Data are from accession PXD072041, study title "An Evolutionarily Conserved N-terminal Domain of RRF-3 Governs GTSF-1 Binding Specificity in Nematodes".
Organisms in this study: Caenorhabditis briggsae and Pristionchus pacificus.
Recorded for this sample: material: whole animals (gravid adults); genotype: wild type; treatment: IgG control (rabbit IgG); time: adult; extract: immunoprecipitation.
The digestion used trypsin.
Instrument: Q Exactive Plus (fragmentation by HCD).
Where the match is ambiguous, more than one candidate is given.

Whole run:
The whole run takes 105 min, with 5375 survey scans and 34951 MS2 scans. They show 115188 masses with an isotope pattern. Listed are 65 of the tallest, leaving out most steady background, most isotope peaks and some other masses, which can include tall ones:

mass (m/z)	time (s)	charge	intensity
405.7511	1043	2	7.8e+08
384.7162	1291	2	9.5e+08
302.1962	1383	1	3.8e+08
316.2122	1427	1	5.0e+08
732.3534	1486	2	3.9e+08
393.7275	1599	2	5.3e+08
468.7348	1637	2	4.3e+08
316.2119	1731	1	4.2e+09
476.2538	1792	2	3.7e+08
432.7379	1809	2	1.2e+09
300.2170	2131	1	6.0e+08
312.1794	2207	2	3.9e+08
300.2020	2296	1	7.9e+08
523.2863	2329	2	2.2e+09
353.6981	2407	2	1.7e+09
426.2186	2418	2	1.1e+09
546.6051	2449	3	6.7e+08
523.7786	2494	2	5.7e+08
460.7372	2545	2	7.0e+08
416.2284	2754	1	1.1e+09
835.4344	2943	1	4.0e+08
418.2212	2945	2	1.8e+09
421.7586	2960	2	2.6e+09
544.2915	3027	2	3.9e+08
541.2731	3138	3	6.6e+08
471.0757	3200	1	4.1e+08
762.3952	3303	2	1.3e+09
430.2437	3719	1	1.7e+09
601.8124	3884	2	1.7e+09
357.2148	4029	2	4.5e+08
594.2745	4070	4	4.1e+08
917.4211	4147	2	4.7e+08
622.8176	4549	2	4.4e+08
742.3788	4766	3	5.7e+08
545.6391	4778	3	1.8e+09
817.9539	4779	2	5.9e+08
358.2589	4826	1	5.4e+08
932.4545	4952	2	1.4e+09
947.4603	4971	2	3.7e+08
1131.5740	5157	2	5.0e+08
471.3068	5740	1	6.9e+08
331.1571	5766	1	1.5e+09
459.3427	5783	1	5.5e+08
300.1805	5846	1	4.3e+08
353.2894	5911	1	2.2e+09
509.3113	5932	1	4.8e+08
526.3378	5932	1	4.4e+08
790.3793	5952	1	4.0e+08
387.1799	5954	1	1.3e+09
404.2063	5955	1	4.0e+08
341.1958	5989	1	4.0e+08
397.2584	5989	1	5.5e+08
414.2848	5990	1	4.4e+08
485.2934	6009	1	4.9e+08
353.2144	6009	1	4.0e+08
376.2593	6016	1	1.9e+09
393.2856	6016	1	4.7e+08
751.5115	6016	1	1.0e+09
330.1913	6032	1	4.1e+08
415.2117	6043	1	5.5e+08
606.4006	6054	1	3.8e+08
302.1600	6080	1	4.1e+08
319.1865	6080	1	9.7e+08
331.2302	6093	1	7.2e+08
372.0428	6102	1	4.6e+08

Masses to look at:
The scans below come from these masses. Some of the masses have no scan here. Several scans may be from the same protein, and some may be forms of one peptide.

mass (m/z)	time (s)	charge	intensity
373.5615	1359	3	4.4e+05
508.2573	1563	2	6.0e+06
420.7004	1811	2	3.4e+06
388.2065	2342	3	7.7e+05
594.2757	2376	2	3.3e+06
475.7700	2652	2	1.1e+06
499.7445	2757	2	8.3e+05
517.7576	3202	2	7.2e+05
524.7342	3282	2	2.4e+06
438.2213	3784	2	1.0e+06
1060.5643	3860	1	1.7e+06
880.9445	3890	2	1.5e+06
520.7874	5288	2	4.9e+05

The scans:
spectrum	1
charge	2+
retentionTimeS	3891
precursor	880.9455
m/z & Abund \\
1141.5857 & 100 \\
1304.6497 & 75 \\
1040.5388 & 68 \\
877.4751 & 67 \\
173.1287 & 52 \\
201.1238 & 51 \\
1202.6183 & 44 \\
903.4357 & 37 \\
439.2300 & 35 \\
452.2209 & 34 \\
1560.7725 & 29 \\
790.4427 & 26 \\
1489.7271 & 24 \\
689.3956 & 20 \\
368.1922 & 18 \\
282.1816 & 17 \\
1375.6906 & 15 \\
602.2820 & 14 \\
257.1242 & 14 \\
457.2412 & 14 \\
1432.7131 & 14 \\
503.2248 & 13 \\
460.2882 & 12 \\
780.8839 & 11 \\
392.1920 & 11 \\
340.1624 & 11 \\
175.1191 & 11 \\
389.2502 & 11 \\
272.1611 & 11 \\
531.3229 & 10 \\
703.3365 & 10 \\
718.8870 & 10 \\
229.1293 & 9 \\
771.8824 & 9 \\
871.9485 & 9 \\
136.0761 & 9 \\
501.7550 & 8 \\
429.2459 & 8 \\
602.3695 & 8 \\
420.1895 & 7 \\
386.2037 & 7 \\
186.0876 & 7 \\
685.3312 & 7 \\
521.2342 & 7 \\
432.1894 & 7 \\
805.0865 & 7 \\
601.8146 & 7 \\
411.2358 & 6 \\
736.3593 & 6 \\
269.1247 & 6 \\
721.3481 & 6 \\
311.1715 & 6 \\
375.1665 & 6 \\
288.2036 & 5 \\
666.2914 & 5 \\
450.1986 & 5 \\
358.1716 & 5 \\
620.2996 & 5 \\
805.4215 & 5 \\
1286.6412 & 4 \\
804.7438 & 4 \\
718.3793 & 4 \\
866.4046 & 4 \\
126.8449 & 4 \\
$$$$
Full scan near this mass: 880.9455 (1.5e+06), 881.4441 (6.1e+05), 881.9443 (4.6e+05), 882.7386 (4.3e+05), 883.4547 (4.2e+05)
Fragment ions: 136.0761: immonium Y; 173.1287: a2; 175.1191: y1; 186.0876: int. AGG; 201.1238: b2; 257.1242: int. AGGA; 272.1611: b3; 288.2036: y2; 311.1715: b4-H2O; 368.1922: b5-H2O; 386.2037: b5; 389.2502: y3; 429.2459: a6; 439.2300: b6-H2O; 457.2412: b6; 460.2882: y4; 531.3229: y5; 620.2996: b7; 689.3956: y7; 703.3365: b8-H2O; 721.3481: b8; 736.3593: y15-H2O^2+; 771.8824: y16-H2O^2+; 780.8839: y16^2+; 790.4427: y8; 866.4046: b9-H2O; 871.9485: prec-H2O^2+; 877.4751: y9; 1040.5388: y10; 1141.5857: y11; 1286.6412: y12-H2O; 1304.6497: y12; 1375.6906: y13; 1432.7131: y14; 1489.7271: y15; 1560.7725: y16
Best candidate: TVAGGAYTYSTSAAATIR
Match confidence: confident, 99%
Protein: 60S ribosomal protein L37a (WBGene00304365, A0A8R1V7B1, Pristionchus pacificus)

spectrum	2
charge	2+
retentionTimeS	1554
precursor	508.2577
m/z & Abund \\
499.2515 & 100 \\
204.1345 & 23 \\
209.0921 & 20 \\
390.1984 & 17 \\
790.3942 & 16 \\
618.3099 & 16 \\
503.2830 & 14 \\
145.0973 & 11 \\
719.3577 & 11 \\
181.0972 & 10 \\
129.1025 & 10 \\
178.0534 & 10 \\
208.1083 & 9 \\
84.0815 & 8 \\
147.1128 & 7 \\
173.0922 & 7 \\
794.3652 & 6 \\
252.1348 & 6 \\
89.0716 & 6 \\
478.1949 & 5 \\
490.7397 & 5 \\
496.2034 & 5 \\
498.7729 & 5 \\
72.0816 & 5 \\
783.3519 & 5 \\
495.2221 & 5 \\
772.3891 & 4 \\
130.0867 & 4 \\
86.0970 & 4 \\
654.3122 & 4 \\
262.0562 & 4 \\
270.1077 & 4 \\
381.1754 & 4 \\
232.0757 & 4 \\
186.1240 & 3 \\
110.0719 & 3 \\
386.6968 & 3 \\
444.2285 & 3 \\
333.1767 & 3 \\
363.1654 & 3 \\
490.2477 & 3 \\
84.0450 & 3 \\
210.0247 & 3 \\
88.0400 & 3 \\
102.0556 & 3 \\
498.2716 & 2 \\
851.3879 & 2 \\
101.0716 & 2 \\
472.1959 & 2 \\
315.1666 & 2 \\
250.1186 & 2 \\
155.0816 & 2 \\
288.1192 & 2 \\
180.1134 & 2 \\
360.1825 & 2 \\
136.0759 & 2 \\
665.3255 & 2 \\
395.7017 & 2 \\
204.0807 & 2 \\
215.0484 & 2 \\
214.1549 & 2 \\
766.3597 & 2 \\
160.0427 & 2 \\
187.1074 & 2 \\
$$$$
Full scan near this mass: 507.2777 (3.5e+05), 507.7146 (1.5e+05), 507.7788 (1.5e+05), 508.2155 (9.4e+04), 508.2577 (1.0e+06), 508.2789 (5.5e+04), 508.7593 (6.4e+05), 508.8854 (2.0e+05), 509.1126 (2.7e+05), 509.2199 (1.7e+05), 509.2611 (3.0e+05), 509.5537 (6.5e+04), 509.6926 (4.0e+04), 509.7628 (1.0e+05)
Fragment ions: 84.0450: immonium E-H2O; 84.0815: immonium K-NH3; 86.0970: immonium L/I; 88.0400: immonium D; 101.0716: a1; 102.0556: immonium E; 129.1025: y1-H2O; 130.0867: y1-NH3; 145.0973: int. AT-CO; 147.1128: y1; 155.0816: int. AT-H2O; 173.0922: int. AT; 186.1240: y2-H2O; 187.1074: y2-NH3; 204.1345: y2; 208.1083: b2-H2O; 209.0921: b2-NH3; 270.1077: int. ATD-H2O; 288.1192: int. ATD; 315.1666: y3-H2O; 333.1767: y3; 360.1825: y7^2+; 381.1754: b4-NH3; 386.6968: y8-H2O^2+; 390.1984: y4; 395.7017: y8^2+; 444.2285: y9^2+; 495.2221: b5-H2O; 496.2034: b5-NH3; 499.2515: prec-H2O^2+; 503.2830: y5; 618.3099: y6; 665.3255: b7-H2O; 719.3577: y7; 772.3891: y8-H2O; 790.3942: y8; 794.3652: b8-H2O; 851.3879: b9-H2O
Best candidate: QPATDLGEGK
Match confidence: confident, 99%
Protein: arginine kinase (WBGene00092179, A0A2A6BQ87, Pristionchus pacificus)

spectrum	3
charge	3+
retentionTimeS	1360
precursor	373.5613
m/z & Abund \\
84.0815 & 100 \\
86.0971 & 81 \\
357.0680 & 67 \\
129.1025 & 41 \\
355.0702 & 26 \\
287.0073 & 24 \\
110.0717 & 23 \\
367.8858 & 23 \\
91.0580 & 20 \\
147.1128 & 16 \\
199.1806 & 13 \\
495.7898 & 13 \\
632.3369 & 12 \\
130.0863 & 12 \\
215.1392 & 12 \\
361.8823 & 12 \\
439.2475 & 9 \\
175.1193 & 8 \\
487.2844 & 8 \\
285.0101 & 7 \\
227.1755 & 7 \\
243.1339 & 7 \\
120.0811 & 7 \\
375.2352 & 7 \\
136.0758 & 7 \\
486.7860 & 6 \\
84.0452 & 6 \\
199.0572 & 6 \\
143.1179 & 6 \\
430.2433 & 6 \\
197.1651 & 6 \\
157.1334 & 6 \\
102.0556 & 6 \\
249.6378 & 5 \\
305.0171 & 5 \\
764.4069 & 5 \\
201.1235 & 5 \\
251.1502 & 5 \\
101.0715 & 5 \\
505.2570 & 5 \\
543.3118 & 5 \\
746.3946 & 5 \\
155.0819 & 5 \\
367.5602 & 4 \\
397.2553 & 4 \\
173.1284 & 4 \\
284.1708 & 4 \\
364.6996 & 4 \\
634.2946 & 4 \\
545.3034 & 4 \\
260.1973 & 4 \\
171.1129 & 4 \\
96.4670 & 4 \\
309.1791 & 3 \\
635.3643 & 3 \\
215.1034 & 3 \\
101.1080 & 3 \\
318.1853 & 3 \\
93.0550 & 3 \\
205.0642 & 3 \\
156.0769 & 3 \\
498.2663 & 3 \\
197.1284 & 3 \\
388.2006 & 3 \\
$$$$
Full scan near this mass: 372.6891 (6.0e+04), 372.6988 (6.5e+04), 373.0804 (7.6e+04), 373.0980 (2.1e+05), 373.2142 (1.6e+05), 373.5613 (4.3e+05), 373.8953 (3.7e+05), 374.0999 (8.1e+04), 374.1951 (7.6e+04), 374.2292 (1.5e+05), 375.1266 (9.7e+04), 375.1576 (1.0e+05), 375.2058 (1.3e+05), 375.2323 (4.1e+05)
Fragment ions: 84.0452: immonium E-H2O; 84.0815: immonium K-NH3; 86.0971: immonium L/I; 101.1080: a1; 102.0556: immonium E; 110.0717: immonium H; 129.1025: y1-H2O; 130.0863: y1-NH3; 147.1128: y1; 284.1708: y2; 309.1791: y5-H2O^2+; 318.1853: y5^2+; 367.5602: prec-H2O^3+; 367.8858: prec-NH3^3+; 397.2553: y3; 430.2433: y7-H2O^2+; 439.2475: y7^2+; 486.7860: b8^2+; 487.2844: b8^2+ isotope; 495.7898: y8^2+; 635.3643: y5; 746.3946: y6-H2O; 764.4069: y6
Best candidate: KLLETHLHK
Match confidence: confident, 99%
Protein: Proteasome subunit beta (WBGene00116231, A0A2A6B4K2, Pristionchus pacificus)

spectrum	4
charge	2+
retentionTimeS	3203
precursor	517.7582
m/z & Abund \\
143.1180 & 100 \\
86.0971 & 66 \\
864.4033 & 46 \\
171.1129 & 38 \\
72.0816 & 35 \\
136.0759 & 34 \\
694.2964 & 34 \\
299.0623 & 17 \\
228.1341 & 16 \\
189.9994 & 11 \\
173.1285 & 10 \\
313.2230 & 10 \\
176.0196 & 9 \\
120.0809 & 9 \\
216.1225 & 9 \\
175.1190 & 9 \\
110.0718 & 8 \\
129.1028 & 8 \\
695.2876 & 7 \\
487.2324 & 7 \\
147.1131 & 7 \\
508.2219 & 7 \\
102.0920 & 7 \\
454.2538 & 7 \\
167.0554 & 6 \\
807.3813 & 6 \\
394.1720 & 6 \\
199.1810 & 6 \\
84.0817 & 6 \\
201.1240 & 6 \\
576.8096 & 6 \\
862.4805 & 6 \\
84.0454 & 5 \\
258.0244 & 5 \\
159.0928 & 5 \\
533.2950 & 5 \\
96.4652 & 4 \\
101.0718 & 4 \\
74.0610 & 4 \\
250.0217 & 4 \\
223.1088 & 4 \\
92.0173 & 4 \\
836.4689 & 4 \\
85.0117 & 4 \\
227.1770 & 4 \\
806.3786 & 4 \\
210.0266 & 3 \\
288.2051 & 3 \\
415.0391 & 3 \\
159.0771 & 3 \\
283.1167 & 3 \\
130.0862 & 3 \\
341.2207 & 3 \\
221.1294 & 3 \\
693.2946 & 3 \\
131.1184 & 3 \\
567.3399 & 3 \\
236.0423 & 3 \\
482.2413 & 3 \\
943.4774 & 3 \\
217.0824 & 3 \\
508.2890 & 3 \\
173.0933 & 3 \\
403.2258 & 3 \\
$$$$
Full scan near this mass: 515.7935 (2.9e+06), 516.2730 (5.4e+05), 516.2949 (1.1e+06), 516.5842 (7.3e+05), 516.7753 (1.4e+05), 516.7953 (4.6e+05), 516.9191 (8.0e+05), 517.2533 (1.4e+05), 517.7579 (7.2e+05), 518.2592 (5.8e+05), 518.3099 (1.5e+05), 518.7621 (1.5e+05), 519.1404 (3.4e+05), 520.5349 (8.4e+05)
Fragment ions: 72.0816: immonium V; 84.0817: immonium K-NH3; 86.0971: immonium L/I; 129.1028: y1-H2O; 130.0862: y1-NH3; 143.1180: a2; 147.1131: y1; 159.0928: immonium W; 171.1129: b2; 228.1341: b3; 313.2230: a4; 341.2207: b4; 394.1720: y3; 482.2413: y8^2+; 508.2219: y4; 694.2964: y5; 807.3813: y6; 864.4033: y7
Best candidate: AVGIWNC[Carbamidomethyl]SK
Match confidence: confident, 99%
Protein: 60S ribosomal protein L37a (WBGene00304365, A0A8R1V7B1, Pristionchus pacificus)

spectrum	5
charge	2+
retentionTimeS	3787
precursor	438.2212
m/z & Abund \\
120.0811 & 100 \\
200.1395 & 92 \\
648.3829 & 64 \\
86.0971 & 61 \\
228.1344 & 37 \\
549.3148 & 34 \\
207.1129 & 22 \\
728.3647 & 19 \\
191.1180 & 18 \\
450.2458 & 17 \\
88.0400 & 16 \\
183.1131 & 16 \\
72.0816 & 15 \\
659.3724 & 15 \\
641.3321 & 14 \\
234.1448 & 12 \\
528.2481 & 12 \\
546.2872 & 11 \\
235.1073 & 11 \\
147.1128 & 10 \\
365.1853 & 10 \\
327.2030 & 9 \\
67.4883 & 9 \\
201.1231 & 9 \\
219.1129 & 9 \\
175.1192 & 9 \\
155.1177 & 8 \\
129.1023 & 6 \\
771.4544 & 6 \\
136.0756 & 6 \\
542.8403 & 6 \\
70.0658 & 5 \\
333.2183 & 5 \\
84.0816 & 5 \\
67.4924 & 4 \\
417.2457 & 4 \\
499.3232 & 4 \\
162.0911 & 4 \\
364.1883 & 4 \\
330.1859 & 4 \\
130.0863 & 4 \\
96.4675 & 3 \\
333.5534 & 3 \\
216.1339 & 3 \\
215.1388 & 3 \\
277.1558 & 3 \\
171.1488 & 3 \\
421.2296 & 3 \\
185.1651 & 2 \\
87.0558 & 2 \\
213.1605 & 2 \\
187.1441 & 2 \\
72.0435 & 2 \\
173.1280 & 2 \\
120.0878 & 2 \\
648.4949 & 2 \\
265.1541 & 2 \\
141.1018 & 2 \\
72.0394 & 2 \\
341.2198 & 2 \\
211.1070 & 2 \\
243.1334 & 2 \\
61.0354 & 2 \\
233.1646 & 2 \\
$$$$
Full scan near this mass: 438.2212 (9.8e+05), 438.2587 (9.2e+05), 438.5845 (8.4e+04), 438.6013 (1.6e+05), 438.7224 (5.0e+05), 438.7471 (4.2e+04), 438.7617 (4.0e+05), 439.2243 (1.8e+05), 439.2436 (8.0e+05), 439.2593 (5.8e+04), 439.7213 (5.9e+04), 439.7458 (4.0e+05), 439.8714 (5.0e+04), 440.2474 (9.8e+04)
Fragment ions: 84.0816: immonium K-NH3; 86.0971: immonium L/I; 120.0811: immonium F; 129.1023: y1-H2O; 130.0863: y1-NH3; 136.0756: immonium Y; 147.1128: y1; 207.1129: a2; 216.1339: y2-H2O; 234.1448: y2; 235.1073: b2; 364.1883: int. SIY; 365.1853: y3; 528.2481: y4; 641.3321: y5; 728.3647: y6
Best candidate: FSIYMSK
Match confidence: probable, 95%
Protein: F-ATPase protein 6 (atp6, F2YQ29, Pristionchus pacificus)

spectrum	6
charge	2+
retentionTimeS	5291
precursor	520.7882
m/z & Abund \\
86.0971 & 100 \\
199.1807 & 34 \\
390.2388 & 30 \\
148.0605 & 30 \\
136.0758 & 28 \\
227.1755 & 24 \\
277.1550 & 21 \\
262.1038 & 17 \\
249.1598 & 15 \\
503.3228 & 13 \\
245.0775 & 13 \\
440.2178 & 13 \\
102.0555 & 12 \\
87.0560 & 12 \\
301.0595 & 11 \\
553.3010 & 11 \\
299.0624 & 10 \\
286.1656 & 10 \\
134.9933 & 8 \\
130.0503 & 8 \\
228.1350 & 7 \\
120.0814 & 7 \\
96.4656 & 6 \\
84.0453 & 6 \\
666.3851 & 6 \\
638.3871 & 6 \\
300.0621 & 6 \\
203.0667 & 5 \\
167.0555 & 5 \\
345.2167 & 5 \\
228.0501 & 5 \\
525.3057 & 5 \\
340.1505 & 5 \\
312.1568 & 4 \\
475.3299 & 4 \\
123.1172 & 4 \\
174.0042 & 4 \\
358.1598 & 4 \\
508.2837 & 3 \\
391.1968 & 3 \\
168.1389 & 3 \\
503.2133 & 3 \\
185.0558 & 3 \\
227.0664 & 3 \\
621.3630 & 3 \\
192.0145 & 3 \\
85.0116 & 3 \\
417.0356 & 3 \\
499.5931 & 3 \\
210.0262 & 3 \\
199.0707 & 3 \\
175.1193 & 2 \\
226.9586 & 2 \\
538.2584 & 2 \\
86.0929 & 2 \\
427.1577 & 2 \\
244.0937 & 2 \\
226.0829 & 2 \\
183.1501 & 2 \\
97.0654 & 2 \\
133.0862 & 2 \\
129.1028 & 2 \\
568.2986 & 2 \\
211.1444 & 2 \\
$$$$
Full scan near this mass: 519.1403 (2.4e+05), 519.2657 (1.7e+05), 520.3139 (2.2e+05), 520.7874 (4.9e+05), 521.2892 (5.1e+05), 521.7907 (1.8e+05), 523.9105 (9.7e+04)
Fragment ions: 84.0453: immonium E-H2O; 86.0971: immonium L/I; 87.0560: immonium N; 102.0555: immonium E; 130.0503: y1-H2O; 136.0758: immonium Y; 148.0605: y1; 199.1807: a2; 227.1755: b2; 228.1350: int. LN; 244.0937: y2-H2O; 245.0775: y2-NH3; 249.1598: int. IY-CO; 262.1038: y2; 277.1550: int. IY; 358.1598: y3-NH3; 390.2388: b3; 391.1968: int. YLN; 440.2178: int. YLY; 475.3299: a4; 503.3228: b4; 553.3010: int. IYLY; 638.3871: a5; 666.3851: b5
Best candidate: LIYLYLNE
Match confidence: confident, 99%
Protein: F-ATPase protein 6 (atp6, F2YQ29, Pristionchus pacificus)

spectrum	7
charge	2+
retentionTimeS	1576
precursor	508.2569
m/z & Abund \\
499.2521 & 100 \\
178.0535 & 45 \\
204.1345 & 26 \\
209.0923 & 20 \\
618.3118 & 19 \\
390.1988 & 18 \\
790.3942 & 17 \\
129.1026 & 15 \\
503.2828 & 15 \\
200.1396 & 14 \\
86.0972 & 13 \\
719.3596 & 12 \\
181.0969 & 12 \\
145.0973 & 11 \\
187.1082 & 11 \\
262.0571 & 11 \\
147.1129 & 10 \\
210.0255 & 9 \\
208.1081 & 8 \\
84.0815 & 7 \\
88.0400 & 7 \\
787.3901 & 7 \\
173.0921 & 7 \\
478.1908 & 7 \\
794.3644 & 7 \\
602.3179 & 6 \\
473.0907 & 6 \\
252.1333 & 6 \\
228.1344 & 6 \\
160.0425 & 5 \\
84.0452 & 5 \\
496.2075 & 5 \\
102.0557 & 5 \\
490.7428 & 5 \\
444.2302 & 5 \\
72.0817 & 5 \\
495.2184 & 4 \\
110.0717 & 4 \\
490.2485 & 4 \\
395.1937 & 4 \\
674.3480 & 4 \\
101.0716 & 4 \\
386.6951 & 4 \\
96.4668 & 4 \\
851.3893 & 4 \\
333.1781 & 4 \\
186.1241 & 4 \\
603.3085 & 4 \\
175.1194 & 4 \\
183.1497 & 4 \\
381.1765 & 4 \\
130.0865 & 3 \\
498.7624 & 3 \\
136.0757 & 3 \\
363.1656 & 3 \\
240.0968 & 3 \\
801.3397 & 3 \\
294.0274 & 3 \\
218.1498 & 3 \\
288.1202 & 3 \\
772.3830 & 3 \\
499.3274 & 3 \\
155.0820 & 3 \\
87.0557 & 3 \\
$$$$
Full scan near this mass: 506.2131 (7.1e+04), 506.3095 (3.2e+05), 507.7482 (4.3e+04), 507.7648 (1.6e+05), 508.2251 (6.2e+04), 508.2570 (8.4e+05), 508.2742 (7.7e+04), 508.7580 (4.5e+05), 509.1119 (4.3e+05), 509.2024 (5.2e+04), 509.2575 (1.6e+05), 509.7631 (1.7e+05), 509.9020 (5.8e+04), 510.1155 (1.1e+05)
Same precursor as scan 2 and at about the same time. The peaks in common include scan 2's y2, y3, y4, y5, y6, y7, y8 and y9^2+.
Fragment ions: 84.0452: immonium E-H2O; 84.0815: immonium K-NH3; 86.0972: immonium L/I; 88.0400: immonium D; 101.0716: a1; 102.0557: immonium E; 129.1026: y1-H2O; 130.0865: y1-NH3; 145.0973: int. AT-CO; 147.1129: y1; 155.0820: int. AT-H2O; 173.0921: int. AT; 186.1241: y2-H2O; 187.1082: y2-NH3; 204.1345: y2; 208.1081: b2-H2O; 209.0923: b2-NH3; 288.1202: int. ATD; 333.1781: y3; 381.1765: b4-NH3; 386.6951: y8-H2O^2+; 390.1988: y4; 444.2302: y9^2+; 495.2184: b5-H2O; 496.2075: b5-NH3; 499.2521: prec-H2O^2+; 503.2828: y5; 618.3118: y6; 719.3596: y7; 772.3830: y8-H2O; 790.3942: y8; 794.3644: b8-H2O; 851.3893: b9-H2O
Best candidate: QPATDLGEGK
Match confidence: confident, 99%
Protein: arginine kinase (WBGene00092179, A0A2A6BQ87, Pristionchus pacificus)

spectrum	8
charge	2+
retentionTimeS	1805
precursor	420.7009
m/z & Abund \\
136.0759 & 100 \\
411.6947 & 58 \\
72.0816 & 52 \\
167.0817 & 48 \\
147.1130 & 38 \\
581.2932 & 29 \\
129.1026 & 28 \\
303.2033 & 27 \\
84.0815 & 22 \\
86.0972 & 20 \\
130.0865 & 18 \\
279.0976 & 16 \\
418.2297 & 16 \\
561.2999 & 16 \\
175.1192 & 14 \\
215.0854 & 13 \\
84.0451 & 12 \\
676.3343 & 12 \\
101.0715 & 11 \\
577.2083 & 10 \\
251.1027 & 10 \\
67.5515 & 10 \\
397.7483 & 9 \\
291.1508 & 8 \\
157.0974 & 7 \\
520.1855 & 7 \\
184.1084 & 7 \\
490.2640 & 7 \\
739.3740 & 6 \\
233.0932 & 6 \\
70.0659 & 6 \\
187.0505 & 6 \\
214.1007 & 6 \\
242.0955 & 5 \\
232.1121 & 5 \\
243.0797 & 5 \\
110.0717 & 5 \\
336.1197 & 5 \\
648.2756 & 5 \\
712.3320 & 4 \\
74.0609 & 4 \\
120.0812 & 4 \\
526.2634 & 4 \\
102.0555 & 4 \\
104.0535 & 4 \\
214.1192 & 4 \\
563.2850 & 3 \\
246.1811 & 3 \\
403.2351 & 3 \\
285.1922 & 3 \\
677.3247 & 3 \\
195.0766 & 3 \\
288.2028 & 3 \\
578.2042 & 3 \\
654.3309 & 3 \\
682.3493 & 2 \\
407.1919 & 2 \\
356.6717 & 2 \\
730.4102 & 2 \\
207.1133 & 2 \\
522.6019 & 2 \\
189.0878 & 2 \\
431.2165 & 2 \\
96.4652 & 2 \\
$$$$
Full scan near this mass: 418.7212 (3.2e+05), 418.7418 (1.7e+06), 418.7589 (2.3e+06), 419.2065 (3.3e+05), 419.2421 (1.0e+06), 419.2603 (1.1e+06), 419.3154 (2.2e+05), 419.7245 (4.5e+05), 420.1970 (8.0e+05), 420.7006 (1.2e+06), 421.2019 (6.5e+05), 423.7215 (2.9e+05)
Fragment ions: 72.0816: immonium V; 84.0451: immonium Q-NH3; 84.0815: immonium K-NH3; 101.0715: a1; 104.0535: immonium M; 129.1026: y1-H2O; 130.0865: y1-NH3; 136.0759: immonium Y; 147.1130: y1; 157.0974: int. GV; 232.1121: a2; 242.0955: b2-H2O; 243.0797: b2-NH3; 246.1811: y2; 251.1027: int. YD-CO; 279.0976: int. YD; 285.1922: y3-H2O; 291.1508: y5^2+; 303.2033: y3; 336.1197: int. YDG; 356.6717: y6^2+; 411.6947: prec-H2O^2+; 418.2297: y4; 520.1855: b4-H2O; 563.2850: y5-H2O; 577.2083: b5-H2O; 581.2932: y5; 712.3320: y6
Best candidate: QMYDGVK
Match confidence: confident, 99%
Protein: arginine kinase (WBGene00092179, A0A2A6BQ87, Pristionchus pacificus)

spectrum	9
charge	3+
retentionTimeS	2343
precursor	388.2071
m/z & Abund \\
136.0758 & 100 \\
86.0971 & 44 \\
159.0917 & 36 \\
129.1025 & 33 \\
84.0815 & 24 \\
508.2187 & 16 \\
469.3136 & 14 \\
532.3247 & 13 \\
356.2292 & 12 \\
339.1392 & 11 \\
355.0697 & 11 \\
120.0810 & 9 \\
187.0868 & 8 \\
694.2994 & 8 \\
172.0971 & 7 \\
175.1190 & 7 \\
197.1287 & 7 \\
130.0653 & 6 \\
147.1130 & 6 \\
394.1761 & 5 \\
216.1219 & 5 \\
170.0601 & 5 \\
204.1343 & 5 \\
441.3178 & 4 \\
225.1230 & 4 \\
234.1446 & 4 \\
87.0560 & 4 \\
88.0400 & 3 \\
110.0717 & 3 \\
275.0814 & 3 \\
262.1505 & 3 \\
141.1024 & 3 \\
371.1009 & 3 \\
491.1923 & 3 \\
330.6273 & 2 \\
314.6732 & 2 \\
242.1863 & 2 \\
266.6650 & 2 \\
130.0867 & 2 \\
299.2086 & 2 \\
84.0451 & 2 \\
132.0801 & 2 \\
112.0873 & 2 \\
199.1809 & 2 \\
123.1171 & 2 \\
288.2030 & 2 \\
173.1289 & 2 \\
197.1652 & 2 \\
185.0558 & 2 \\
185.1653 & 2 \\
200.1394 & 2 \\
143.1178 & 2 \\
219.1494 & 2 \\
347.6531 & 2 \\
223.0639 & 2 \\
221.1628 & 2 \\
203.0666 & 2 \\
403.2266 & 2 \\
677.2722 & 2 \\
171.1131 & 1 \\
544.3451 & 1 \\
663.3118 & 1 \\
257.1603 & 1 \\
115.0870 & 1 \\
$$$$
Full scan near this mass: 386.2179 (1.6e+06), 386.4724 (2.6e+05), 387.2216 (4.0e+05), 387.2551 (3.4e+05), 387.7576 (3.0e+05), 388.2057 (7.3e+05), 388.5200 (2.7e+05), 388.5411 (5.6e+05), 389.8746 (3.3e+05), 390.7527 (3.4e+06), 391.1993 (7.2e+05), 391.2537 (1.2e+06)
Against scan 4, this peptide measures about 128.10 Da heavier. Recurring here: that scan's y1, y3, y4 and y5. Shifted by that mass: scan 4's b2 to 299.2086 (b3 here), b3 to 356.2292 (b4 here), b4 to 469.3136 (b5 here).
Fragment ions: 84.0815: immonium K-NH3; 86.0971: immonium L/I; 87.0560: immonium N; 129.1025: y1-H2O; 130.0867: y1-NH3; 141.1024: b3-H2O^2+; 147.1130: y1; 159.0917: immonium W; 200.1394: b2; 234.1446: y2; 299.2086: b3; 339.1392: y5-NH3^2+; 347.6531: y5^2+; 356.2292: b4; 394.1761: y3; 441.3178: a5; 469.3136: b5; 491.1923: y4-NH3; 508.2187: y4; 677.2722: y5-NH3; 694.2994: y5
Best candidate: KAVGIWNC[Carbamidomethyl]SK
Match confidence: confident, 99%
Protein: 60S ribosomal protein L37a (WBGene00304365, A0A8R1V7B1, Pristionchus pacificus)

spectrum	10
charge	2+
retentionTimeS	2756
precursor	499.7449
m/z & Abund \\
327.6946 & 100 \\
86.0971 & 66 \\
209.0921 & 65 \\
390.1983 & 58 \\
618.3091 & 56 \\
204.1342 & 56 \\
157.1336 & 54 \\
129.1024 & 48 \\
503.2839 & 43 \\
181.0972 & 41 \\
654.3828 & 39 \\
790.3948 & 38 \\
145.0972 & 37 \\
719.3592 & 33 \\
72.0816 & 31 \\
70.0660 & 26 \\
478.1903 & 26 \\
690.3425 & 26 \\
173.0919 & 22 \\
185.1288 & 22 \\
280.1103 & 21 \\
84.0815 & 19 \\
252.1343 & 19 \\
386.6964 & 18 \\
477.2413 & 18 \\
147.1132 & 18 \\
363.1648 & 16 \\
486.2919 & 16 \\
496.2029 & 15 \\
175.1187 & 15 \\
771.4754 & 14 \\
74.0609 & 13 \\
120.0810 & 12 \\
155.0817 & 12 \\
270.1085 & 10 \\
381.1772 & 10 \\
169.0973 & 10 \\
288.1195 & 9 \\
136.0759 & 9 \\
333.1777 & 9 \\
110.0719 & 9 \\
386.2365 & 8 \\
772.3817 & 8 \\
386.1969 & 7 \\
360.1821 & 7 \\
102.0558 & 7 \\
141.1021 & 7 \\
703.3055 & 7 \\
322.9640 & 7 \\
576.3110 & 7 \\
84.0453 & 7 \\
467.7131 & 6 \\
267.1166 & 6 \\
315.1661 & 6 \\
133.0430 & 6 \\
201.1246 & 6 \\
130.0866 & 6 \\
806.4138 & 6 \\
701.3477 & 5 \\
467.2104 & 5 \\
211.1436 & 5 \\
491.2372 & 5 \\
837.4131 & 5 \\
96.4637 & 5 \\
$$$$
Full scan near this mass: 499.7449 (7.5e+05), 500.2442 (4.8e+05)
Compared with scan 7, this peptide measures about 17.02 Da lighter. Shared peaks include that scan's y1, y2, y3, y4, y5, y6, y7 and y8.
Fragment ions: 70.0660: immonium P; 74.0609: immonium T; 84.0453: a1; 84.0815: immonium K-NH3; 86.0971: immonium L/I; 102.0558: immonium E; 129.1024: y1-H2O; 130.0866: y1-NH3; 141.1021: int. PA-CO; 145.0972: int. AT-CO; 147.1132: y1; 155.0817: int. AT-H2O; 169.0973: int. PA; 173.0919: int. AT; 181.0972: a2; 204.1342: y2; 209.0921: b2; 252.1343: a3; 270.1085: int. ATD-H2O; 288.1195: int. ATD; 315.1661: y3-H2O; 333.1777: y3; 360.1821: y7^2+; 363.1648: b4-H2O; 381.1772: b4; 386.6964: y8-H2O^2+; 390.1983: y4; 478.1903: b5-H2O; 496.2029: b5; 503.2839: y5; 618.3091: y6; 701.3477: y7-H2O; 719.3592: y7; 772.3817: y8-H2O; 790.3948: y8
Best candidate: [Gln->pyro-Glu]-QPATDLGEGK
Match confidence: confident, 99%
Protein: arginine kinase (WBGene00092179, A0A2A6BQ87, Pristionchus pacificus)

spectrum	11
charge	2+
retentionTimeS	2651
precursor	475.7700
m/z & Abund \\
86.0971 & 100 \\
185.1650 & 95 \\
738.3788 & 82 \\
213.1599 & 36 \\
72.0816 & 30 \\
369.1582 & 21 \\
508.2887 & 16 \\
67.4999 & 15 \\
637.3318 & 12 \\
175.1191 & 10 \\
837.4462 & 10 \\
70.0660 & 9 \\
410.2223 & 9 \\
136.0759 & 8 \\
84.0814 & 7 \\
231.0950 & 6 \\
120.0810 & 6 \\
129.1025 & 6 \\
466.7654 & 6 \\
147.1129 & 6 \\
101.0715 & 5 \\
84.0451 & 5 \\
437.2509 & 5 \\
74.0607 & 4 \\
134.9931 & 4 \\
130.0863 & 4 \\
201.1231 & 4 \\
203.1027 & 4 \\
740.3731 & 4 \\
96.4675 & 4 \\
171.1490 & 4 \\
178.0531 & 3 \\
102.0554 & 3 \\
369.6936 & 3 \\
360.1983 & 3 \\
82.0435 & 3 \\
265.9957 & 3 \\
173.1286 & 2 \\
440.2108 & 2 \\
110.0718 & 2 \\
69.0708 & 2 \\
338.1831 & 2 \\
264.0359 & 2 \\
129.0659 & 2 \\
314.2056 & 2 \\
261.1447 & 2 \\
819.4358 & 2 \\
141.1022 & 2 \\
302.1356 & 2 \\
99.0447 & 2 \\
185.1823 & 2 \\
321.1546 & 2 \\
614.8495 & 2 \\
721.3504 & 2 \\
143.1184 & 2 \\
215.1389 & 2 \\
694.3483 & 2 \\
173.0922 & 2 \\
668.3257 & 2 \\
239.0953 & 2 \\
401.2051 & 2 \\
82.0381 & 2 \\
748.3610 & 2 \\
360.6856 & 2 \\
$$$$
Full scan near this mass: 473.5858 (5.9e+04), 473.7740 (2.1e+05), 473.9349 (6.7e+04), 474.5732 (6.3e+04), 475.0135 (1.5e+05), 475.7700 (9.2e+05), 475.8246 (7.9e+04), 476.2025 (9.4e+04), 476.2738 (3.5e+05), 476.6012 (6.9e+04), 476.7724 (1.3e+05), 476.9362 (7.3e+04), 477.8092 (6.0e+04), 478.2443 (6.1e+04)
Fragment ions: 72.0816: immonium V; 74.0607: immonium T; 84.0451: immonium E-H2O; 86.0971: immonium L/I; 102.0554: immonium E; 136.0759: immonium Y; 173.1286: int. VT-CO; 175.1191: y1; 185.1650: a2; 201.1231: int. VT; 213.1599: b2; 302.1356: int. TEA; 314.2056: b3; 321.1546: y2-NH3; 338.1831: y2; 360.6856: y6-H2O^2+; 369.6936: y6^2+; 401.2051: int. VTEA; 410.2223: y7-H2O^2+; 437.2509: y3; 466.7654: prec-H2O^2+; 508.2887: y4; 637.3318: y5; 721.3504: y6-NH3; 738.3788: y6; 819.4358: y7-H2O; 837.4462: y7
Best candidate: IVTEAVYR
Match confidence: confident, 99%
Protein: Lem-2 (WBGene00093809, A0A2A6BEB6, Pristionchus pacificus)

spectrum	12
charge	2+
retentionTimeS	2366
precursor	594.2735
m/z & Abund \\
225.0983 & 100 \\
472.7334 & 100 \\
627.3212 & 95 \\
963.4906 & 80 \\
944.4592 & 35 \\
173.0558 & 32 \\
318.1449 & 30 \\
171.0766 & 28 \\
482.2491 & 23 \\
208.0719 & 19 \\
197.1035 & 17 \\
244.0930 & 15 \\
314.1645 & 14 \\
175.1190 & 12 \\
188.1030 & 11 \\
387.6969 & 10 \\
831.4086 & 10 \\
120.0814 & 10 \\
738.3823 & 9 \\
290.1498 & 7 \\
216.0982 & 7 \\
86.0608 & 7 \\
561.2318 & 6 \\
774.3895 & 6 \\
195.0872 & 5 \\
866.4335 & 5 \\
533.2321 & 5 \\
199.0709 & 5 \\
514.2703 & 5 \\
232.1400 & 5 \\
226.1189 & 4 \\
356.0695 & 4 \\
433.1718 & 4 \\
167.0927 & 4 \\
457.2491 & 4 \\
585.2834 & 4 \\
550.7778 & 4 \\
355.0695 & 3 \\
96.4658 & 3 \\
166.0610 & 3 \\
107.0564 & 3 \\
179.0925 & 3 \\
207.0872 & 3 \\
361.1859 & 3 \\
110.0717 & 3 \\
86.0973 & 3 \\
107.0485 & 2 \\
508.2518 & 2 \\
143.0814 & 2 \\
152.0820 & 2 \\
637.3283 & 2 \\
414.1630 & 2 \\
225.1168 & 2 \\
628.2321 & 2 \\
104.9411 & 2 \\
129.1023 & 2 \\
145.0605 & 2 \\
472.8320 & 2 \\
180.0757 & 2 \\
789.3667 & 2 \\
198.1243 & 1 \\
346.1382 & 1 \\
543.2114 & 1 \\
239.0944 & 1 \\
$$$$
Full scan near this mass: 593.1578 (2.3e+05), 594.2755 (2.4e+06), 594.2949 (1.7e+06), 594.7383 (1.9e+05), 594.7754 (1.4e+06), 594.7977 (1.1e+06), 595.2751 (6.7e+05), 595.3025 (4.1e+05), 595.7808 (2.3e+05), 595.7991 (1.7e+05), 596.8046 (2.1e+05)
Fragment ions: nothing assigned
Best candidate: no confident match

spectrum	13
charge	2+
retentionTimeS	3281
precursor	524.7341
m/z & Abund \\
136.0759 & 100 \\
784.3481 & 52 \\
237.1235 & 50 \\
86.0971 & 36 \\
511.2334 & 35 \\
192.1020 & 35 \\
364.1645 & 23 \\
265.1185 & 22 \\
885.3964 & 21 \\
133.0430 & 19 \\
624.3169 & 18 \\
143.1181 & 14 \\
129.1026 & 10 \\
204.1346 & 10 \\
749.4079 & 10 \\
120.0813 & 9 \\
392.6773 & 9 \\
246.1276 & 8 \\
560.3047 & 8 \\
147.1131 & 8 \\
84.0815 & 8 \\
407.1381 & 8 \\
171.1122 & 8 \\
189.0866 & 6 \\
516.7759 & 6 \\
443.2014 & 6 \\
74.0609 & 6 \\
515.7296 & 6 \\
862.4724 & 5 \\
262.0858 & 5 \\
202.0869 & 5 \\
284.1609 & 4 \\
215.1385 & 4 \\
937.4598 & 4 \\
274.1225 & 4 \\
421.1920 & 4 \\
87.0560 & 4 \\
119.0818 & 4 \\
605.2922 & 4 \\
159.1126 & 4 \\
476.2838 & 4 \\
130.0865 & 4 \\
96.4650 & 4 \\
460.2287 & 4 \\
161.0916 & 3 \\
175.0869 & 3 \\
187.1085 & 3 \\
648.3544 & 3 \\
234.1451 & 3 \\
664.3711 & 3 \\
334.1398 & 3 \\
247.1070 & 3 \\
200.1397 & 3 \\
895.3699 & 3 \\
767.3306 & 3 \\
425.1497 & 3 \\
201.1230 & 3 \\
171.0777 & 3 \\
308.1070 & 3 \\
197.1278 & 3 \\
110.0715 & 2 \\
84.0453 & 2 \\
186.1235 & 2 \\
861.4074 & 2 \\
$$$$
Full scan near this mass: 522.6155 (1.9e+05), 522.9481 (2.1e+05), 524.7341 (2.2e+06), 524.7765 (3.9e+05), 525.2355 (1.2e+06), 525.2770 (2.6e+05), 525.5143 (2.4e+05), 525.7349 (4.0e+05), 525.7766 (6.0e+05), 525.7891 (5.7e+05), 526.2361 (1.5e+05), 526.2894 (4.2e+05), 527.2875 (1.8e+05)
Fragment ions: 74.0609: immonium T; 84.0815: immonium K-NH3; 86.0971: immonium L/I; 120.0813: immonium F; 129.1026: y1-H2O; 130.0865: y1-NH3; 133.0430: immonium C(cam); 136.0759: immonium Y; 147.1131: y1; 186.1235: y2-H2O; 187.1085: y2-NH3; 204.1346: y2; 237.1235: a2; 246.1276: int. C[Carbamidomethyl]I-CO; 247.1070: b2-H2O; 262.0858: int. TC[Carbamidomethyl]; 265.1185: b2; 274.1225: int. C[Carbamidomethyl]I; 308.1070: int. FC[Carbamidomethyl]; 364.1645: y3; 392.6773: y6^2+; 407.1381: b3-H2O; 421.1920: int. C[Carbamidomethyl]IF; 425.1497: b3; 443.2014: y7^2+; 511.2334: y4; 515.7296: prec-H2O^2+; 624.3169: y5; 784.3481: y6; 885.3964: y7
Best candidate: YTC[Carbamidomethyl]IFC[Carbamidomethyl]GK
Match confidence: confident, 99%
Protein: 60S ribosomal protein L37a (WBGene00304365, A0A8R1V7B1, Pristionchus pacificus)

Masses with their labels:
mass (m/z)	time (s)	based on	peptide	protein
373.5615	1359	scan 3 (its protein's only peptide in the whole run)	KLLETHLHK	Proteasome subunit beta (A0A2A6B4K2) (rests on one peptide)
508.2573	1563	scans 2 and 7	QPATDLGEGK	arginine kinase (A0A2A6BQ87)
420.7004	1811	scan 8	QMYDGVK	arginine kinase (A0A2A6BQ87)
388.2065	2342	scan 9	KAVGIWNC[Carbamidomethyl]SK	60S ribosomal protein L37a (A0A8R1V7B1)
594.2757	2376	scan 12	unknown	-
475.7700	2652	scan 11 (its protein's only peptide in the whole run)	IVTEAVYR	Lem-2 (A0A2A6BEB6) (rests on one peptide)
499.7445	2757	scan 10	[Gln->pyro-Glu]-QPATDLGEGK	arginine kinase (A0A2A6BQ87)
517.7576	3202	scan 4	AVGIWNC[Carbamidomethyl]SK	60S ribosomal protein L37a (A0A8R1V7B1)
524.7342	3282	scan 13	YTC[Carbamidomethyl]IFC[Carbamidomethyl]GK	60S ribosomal protein L37a (A0A8R1V7B1)
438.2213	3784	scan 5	FSIYMSK	atp6
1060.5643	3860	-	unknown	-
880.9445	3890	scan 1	TVAGGAYTYSTSAAATIR	60S ribosomal protein L37a (A0A8R1V7B1)
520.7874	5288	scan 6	LIYLYLNE	atp6

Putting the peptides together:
- Scans 1, 4, 9 and 13: 4 peptides of 60S ribosomal protein L37a (WBGene00304365, A0A8R1V7B1, Pristionchus pacificus). These scans cover residues 37-44, 50-59 and 63-80 of its 91 residues.
- Scans 2, 7, 8 and 10: 2 peptides of arginine kinase (WBGene00092179, A0A2A6BQ87, Pristionchus pacificus). These scans cover residues 1890-1899 and 2134-2140 of its 2150 residues.
- Scans 5 and 6: 2 peptides of F-ATPase protein 6 (atp6, F2YQ29, Pristionchus pacificus). These scans cover residues 106-112 and 193-200 of its 200 residues.